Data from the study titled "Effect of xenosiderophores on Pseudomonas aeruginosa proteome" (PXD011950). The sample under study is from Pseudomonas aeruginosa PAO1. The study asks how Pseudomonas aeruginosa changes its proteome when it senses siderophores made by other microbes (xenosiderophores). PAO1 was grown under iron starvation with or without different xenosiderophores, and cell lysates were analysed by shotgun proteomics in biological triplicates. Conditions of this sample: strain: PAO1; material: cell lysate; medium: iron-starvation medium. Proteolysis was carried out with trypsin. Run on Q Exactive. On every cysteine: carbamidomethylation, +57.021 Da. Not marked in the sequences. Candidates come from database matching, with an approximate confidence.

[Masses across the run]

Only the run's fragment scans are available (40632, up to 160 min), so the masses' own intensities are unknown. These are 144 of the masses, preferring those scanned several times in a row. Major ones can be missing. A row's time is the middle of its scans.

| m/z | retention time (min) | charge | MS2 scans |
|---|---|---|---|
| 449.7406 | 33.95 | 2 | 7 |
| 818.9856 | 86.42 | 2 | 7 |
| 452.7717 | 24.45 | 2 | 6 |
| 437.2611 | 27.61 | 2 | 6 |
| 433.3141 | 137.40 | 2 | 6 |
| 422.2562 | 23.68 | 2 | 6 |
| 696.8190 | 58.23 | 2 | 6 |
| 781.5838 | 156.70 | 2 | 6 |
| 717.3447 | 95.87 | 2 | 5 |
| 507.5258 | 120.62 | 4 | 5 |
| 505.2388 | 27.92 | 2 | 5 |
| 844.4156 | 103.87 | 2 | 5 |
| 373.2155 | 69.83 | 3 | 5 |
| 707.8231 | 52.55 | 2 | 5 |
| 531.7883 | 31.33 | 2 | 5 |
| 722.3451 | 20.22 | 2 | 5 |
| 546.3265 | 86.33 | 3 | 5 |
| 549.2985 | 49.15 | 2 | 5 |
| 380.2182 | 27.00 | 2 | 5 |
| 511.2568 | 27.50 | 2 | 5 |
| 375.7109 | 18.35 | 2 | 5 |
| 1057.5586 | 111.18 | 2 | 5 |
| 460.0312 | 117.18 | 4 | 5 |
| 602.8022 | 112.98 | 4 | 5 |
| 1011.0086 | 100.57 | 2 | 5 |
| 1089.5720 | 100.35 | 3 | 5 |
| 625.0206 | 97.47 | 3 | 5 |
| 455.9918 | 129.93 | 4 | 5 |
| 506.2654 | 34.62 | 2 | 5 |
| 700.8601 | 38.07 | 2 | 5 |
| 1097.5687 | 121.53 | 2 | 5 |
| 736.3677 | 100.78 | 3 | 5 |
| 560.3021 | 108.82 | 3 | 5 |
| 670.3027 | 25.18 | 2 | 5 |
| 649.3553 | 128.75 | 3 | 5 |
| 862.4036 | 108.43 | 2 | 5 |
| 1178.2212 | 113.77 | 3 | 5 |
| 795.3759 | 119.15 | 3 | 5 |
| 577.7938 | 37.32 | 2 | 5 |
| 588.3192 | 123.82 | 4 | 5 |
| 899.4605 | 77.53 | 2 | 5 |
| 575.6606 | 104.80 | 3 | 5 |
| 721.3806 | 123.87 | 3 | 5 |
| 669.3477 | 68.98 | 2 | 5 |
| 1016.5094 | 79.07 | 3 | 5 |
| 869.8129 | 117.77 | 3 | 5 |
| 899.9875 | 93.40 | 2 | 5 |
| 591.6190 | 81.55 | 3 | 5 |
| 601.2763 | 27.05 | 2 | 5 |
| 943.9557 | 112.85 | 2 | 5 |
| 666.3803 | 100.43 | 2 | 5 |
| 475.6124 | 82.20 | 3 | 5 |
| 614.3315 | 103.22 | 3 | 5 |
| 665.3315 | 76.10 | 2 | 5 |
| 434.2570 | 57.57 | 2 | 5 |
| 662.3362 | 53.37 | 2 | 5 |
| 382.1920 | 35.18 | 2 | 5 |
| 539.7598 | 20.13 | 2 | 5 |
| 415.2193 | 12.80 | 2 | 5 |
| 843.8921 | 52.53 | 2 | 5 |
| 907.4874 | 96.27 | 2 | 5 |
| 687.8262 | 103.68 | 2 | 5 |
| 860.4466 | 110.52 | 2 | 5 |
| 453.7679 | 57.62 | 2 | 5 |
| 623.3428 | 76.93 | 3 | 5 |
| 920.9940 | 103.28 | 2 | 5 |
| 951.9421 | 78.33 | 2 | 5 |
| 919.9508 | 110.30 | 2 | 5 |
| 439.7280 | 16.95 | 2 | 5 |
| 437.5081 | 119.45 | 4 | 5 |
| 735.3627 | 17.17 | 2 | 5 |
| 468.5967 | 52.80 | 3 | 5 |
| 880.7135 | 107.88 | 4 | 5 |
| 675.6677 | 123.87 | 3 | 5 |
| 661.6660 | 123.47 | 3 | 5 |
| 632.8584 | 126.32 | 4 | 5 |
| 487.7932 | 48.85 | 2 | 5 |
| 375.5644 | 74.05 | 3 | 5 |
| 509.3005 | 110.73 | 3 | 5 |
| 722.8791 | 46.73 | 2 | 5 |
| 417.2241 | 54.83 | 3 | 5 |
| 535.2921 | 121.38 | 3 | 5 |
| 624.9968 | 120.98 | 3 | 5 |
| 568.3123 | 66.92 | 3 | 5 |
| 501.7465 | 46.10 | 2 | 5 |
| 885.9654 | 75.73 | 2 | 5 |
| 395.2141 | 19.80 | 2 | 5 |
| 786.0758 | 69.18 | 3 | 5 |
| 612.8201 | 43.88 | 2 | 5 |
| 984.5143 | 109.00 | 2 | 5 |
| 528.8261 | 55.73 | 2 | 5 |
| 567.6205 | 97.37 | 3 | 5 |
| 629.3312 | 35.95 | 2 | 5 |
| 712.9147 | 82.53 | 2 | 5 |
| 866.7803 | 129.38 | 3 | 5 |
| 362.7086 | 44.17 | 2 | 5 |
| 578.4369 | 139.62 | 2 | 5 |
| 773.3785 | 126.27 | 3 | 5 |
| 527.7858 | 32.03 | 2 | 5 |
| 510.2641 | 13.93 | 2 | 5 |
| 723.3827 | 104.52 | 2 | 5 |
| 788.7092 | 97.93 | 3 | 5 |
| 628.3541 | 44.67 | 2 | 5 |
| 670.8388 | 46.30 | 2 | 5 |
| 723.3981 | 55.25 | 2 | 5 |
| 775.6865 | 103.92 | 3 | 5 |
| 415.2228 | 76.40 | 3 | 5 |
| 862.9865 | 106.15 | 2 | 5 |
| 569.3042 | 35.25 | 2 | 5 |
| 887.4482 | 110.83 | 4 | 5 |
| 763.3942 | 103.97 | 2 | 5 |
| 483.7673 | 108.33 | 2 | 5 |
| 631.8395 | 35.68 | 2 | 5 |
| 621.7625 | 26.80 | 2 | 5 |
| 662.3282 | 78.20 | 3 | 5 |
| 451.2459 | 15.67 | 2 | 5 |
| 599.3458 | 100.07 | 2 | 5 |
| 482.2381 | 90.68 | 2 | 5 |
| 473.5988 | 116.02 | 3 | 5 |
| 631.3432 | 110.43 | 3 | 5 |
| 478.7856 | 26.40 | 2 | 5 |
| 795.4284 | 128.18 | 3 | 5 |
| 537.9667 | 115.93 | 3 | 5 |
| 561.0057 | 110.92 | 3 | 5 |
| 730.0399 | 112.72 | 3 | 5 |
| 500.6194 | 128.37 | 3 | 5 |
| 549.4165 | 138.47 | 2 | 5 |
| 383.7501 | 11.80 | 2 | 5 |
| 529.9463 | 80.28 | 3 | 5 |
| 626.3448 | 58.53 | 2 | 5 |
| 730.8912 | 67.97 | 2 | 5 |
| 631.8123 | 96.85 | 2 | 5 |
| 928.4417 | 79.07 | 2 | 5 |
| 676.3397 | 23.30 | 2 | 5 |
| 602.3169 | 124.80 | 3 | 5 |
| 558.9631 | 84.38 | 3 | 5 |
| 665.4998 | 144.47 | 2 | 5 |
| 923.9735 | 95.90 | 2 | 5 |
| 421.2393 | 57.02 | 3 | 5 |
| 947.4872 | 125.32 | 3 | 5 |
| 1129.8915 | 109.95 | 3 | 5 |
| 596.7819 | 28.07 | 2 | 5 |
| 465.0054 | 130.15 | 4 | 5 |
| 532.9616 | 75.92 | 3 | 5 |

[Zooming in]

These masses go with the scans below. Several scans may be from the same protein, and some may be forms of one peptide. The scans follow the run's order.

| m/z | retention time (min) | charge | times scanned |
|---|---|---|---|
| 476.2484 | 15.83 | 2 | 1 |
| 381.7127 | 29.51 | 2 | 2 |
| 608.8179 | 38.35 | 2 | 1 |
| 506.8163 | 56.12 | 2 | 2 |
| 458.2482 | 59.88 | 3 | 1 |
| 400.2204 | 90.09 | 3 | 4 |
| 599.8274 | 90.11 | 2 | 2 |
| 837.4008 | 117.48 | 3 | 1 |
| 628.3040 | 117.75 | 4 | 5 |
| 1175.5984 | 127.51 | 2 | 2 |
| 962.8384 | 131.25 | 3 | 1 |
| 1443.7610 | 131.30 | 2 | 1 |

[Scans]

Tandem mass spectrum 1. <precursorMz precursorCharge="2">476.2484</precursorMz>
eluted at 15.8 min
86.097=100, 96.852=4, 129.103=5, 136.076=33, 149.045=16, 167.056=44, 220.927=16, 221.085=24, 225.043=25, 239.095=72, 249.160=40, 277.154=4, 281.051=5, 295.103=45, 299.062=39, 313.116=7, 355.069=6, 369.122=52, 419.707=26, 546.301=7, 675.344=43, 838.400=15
Fragment annotation:
immonium L/I: 86.097
y1-H2O: 129.103
immonium Y: 136.076
a2: 249.160
b2: 277.154
y6 2+: 419.707
y4: 546.301
y5: 675.344
y6: 838.400
Hits: {"IYEDRQK": 0.90}

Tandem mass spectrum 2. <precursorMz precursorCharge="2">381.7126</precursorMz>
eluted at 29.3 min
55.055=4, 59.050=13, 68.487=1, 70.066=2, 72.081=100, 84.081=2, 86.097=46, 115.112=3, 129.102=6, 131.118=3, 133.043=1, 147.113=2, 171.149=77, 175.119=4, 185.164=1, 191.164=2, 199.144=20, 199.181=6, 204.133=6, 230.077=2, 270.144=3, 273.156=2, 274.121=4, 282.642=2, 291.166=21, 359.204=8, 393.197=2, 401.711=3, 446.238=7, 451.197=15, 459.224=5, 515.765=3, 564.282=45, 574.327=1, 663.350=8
Fragment annotation:
immonium V: 72.081
immonium K-NH3: 84.081
immonium L/I: 86.097
y1-H2O: 129.102
immonium C(cam): 133.043
y1: 147.113
a2: 171.149
b2: 199.144
y2: 204.133
y3-H2O: 273.156
int LC: 274.121
y5 2+: 282.642
y3: 291.166
y4: 451.197
y5: 564.282
y6: 663.350
Hits: {"VVLCSGK": 0.99}

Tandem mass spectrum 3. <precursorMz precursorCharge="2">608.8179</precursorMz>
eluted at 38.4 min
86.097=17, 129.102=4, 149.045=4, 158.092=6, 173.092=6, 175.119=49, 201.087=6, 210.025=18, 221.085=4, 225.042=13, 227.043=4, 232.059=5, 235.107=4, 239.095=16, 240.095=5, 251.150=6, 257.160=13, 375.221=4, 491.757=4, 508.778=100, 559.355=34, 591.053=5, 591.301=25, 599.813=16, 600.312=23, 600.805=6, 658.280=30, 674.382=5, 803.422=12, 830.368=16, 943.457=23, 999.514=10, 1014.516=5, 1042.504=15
Fragment annotation:
immonium L/I: 86.097
y1-NH3: 158.092
a2: 173.092
y1: 175.119
b2: 201.087
b3-H2O: 240.095
y2-NH3: 257.160
y9 2+: 508.778
y5: 559.355
precursor-H2O 2+: 599.813
precursor-NH3 2+: 600.312
b6: 658.280
y6: 674.382
y7: 803.422
b8: 830.368
b9: 943.457
y9-NH3: 999.514
a10: 1014.516
b10: 1042.504
Hits: {"AEGREDTAIVR": 0.99}

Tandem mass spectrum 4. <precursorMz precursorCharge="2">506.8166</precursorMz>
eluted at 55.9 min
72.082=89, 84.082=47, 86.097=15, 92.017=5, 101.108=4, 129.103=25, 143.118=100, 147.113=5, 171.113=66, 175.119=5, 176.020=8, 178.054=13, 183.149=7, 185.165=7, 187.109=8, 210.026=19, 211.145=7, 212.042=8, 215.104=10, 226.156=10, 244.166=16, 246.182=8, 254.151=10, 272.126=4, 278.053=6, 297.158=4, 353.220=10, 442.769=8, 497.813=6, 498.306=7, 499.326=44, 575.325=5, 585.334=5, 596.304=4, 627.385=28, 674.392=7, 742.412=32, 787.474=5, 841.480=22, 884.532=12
Fragment annotation:
immonium V: 72.082
immonium K-NH3: 84.082
immonium L/I: 86.097
a1: 101.108
y1-H2O: 129.103
y1: 147.113
b4-NH3 2+: 211.145
b2: 226.156
y2: 244.166
y8 2+: 442.769
precursor-H2O 2+: 497.813
precursor-NH3 2+: 498.306
y5: 575.325
y6: 674.392
y7: 787.474
y8: 884.532
Hits: {"KPLVVMTPK": 0.99}
Probably co-isolated: AVVDGAPGVVK [z=2] - b2 171.113, y2 246.182, y5 499.326, y7 627.385, y8 742.412, y9 841.480

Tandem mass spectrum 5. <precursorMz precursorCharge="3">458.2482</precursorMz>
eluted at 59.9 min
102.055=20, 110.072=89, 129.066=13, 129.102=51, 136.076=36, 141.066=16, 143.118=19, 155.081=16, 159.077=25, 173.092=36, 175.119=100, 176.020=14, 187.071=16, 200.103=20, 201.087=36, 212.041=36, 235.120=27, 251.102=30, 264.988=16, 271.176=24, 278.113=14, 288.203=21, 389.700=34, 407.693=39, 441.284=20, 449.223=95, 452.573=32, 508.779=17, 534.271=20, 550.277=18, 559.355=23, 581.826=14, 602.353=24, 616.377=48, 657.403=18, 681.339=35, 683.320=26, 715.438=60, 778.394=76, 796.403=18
Relative to scan 3, the neutral mass is about 156.10 Da heavier. The peaks in common include that scan's y1, y5 and y9 2+.
Fragment annotation:
immonium E: 102.055
y1: 175.119
y5-H2O 2+: 271.176
b7 2+: 407.693
y4-NH3: 441.284
precursor-NH3 3+: 452.573
y9 2+: 508.779
b10 2+: 550.277
y5: 559.355
b6-H2O: 681.339
Hits: {"RAEGREDTAIVR": 0.90}

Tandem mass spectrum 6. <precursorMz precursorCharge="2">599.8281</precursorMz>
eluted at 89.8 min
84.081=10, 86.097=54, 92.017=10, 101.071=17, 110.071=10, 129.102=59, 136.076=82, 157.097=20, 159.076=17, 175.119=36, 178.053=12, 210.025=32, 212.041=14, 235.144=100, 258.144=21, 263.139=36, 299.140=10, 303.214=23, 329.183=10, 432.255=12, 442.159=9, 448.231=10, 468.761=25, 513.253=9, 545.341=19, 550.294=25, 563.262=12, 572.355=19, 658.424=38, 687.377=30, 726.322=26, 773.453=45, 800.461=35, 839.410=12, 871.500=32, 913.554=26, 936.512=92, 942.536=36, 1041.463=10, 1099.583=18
Fragment annotation:
immonium K-NH3: 84.081
immonium L/I: 86.097
immonium Y: 136.076
y1: 175.119
a2: 235.144
int EK: 258.144
b2: 263.139
y2: 303.214
y3: 432.255
int YYD: 442.159
y7 2+: 468.761
y4: 545.341
y8 2+: 550.294
y5: 658.424
y6: 773.453
y7: 936.512
y8: 1099.583
Hits: {"VYYDLLEKR": 0.99}

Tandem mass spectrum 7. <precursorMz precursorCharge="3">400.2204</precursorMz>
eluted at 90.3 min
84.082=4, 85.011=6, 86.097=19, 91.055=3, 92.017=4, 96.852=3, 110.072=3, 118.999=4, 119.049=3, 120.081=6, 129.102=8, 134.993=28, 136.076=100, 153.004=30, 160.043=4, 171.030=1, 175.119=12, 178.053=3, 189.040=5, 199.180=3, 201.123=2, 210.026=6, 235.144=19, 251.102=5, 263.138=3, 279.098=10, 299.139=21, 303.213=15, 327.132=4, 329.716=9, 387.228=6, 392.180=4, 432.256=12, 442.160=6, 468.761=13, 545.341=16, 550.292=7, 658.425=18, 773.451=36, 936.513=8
Same neutral mass as scan 6, at another charge and at about the same time. The peaks in common include scan 6's y2, y3, y4, y5, y6, y7, y7 2+ and y8 2+.
Fragment annotation:
immonium K-NH3: 84.082
immonium L/I: 86.097
immonium Y: 136.076
y1: 175.119
a2: 235.144
int YD-CO: 251.102
b2: 263.138
int YD: 279.098
int YY-CO: 299.139
y2: 303.213
int YY: 327.132
y5 2+: 329.716
y6 2+: 387.228
int YDL: 392.180
y3: 432.256
int YYD: 442.160
y7 2+: 468.761
y4: 545.341
y8 2+: 550.292
y5: 658.425
y6: 773.451
y7: 936.513
Hits: {"VYYDLLEKR": 0.99}

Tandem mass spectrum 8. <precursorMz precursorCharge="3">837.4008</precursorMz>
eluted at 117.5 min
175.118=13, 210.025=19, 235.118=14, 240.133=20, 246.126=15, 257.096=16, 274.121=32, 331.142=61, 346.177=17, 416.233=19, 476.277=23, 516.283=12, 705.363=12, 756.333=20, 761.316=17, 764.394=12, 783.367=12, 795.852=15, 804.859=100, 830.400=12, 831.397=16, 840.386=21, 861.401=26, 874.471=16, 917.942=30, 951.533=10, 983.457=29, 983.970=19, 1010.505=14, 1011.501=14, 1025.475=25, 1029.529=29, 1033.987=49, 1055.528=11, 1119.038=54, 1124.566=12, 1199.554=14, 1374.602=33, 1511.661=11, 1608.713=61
Fragment annotation:
y1: 175.118
int PH: 235.118
a2: 246.126
b2: 274.121
b3: 331.142
int LTM: 346.177
y14 2+: 756.333
y7: 783.367
y15-H2O 2+: 795.852
y15 2+: 804.859
precursor-H2O 3+: 831.397
y8: 840.386
y16 2+: 861.401
y17 2+: 917.942
y18 2+: 983.457
y10: 1025.475
y19 2+: 1033.987
y21 2+: 1119.038
y13: 1374.602
y14: 1511.661
y15: 1608.713
Hits: {"LCGLTMLLPHGYEGQGPEHSSAR": 0.99}

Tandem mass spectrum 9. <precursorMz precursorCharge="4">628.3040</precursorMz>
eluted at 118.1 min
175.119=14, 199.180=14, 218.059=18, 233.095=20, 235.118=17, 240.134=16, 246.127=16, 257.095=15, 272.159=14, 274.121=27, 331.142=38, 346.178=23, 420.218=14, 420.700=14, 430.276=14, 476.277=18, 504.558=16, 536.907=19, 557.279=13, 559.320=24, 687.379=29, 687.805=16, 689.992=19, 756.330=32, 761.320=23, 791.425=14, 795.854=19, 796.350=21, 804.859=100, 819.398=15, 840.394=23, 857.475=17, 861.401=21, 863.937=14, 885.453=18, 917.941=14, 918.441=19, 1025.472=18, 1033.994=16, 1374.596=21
Same neutral mass as scan 8, at another charge. Recurring here: that scan's y8, y10, y13, y14 2+, y15 2+, y16 2+, y17 2+ and y19 2+.
Fragment annotation:
y1: 175.119
int CG: 218.059
int TM: 233.095
int PH: 235.118
a2: 246.127
int GLT: 272.159
b2: 274.121
b3: 331.142
int LTM: 346.178
y4: 420.218
y8 2+: 420.700
y14 3+: 504.558
y15 3+: 536.907
y5: 557.279
y13 2+: 687.805
y14 2+: 756.330
y15-H2O 2+: 795.854
y15-NH3 2+: 796.350
y15 2+: 804.859
y8: 840.394
y16 2+: 861.401
y17 2+: 917.941
y17 2+ isotope: 918.441
y10: 1025.472
y19 2+: 1033.994
y13: 1374.596
Hits: {"LCGLTMLLPHGYEGQGPEHSSAR": 0.99}

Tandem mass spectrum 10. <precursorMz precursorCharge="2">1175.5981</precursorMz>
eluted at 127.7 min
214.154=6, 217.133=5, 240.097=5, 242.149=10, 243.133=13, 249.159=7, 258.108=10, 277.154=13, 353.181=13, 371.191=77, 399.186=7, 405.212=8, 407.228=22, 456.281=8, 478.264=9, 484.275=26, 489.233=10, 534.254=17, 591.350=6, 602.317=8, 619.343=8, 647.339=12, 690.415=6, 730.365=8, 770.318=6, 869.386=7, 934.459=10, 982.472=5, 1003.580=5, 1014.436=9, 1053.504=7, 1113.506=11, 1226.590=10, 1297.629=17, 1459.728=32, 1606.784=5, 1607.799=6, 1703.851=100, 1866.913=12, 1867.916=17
Fragment annotation:
int QL-CO: 214.154
int EQ-H2O: 240.097
int QL: 242.149
b2: 243.133
int LY-CO: 249.159
int EQ: 258.108
int LY: 277.154
b3-H2O: 353.181
b3: 371.191
int QLY: 405.212
y3: 407.228
a4: 456.281
y4: 478.264
b4: 484.275
int EQLY: 534.254
y5: 591.350
a5: 619.343
b5: 647.339
y6: 690.415
y13 2+: 730.365
y9: 1003.580
y13: 1459.728
y14: 1606.784
y14 isotope: 1607.799
y15: 1703.851
y16: 1866.913
y16 isotope: 1867.916
Hits: {"IEQLYPFPEDDLAEVLAPYK": 0.99}

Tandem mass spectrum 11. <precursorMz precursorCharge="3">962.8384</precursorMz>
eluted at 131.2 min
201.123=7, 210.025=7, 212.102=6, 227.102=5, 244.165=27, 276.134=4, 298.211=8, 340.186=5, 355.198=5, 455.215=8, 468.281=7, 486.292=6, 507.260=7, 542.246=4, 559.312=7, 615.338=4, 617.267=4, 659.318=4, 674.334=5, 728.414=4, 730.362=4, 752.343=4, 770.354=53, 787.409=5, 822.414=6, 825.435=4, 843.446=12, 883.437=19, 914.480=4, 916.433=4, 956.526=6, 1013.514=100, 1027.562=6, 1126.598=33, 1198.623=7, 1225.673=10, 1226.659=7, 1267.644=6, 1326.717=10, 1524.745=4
Fragment annotation:
int IS: 201.123
int PE: 227.102
y2: 244.165
int FQ: 276.134
b3: 298.211
int IPE: 340.186
int PEID: 455.215
b5-H2O: 468.281
b5: 486.292
y9 2+: 507.260
int PEIDS: 542.246
y5: 559.312
y6: 674.334
b7: 728.414
y7: 787.409
b8-H2O: 825.435
b8: 843.446
b9: 956.526
y9: 1013.514
b10: 1027.562
y10: 1126.598
b12: 1198.623
y11: 1225.673
b13-H2O: 1267.644
y12: 1326.717
Hits: {"LAISTLEDLANGSFQTVIPEIDSLDPK": 0.99}

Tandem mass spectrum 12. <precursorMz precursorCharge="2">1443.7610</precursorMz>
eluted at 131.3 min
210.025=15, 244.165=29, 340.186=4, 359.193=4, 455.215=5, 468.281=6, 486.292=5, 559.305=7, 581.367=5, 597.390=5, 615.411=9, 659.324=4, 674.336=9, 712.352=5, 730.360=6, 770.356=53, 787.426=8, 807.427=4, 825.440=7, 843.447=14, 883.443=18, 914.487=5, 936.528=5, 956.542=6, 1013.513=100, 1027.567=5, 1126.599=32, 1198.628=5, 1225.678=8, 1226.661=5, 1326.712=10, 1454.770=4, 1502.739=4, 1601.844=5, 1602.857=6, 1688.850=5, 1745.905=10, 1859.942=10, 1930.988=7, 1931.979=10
The same neutral mass as scan 11, in a different charge state and at about the same time. Shared peaks include scan 11's y2, y5, y6, y7, y9, y10, y11 and y12.
Fragment annotation:
y2: 244.165
int IPE: 340.186
y3: 359.193
int PEID: 455.215
b5-H2O: 468.281
b5: 486.292
y5: 559.305
b6-H2O: 581.367
y6: 674.336
y7: 787.426
b8-H2O: 825.440
b8: 843.447
b9: 956.542
y9: 1013.513
b10: 1027.567
y10: 1126.599
b12: 1198.628
y11: 1225.678
y12: 1326.712
y13: 1454.770
y14: 1601.844
y14 isotope: 1602.857
y15: 1688.850
y16: 1745.905
y17: 1859.942
y18: 1930.988
y18 isotope: 1931.979
Hits: {"LAISTLEDLANGSFQTVIPEIDSLDPK": 0.90}

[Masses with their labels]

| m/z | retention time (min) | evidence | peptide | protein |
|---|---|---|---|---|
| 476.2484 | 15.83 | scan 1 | IYEDRQK | sucA |
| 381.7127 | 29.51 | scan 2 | VVLCSGK | sucA |
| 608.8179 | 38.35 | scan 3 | AEGREDTAIVR | sucA |
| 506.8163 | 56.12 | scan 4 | KPLVVMTPK | sucA |
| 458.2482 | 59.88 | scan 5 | RAEGREDTAIVR | sucA |
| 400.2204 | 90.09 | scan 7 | VYYDLLEKR | sucA |
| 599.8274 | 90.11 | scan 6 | VYYDLLEKR | sucA |
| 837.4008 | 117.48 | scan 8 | LCGLTMLLPHGYEGQGPEHSSAR | sucA |
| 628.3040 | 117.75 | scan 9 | LCGLTMLLPHGYEGQGPEHSSAR | sucA |
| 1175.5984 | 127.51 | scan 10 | IEQLYPFPEDDLAEVLAPYK | sucA |
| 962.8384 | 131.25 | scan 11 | LAISTLEDLANGSFQTVIPEIDSLDPK | sucA |
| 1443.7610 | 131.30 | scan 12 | LAISTLEDLANGSFQTVIPEIDSLDPK | sucA |

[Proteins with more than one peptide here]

- Scans 1, 2, 3, 4, 5, 6, 7, 8, 9, 10, 11 and 12: 9 peptides of 2-oxoglutarate dehydrogenase E1 component (sucA, Q9I3D3). These scans cover residues 585-591, 719-741, 779-787, 794-820 and 825-872 of its 943 residues.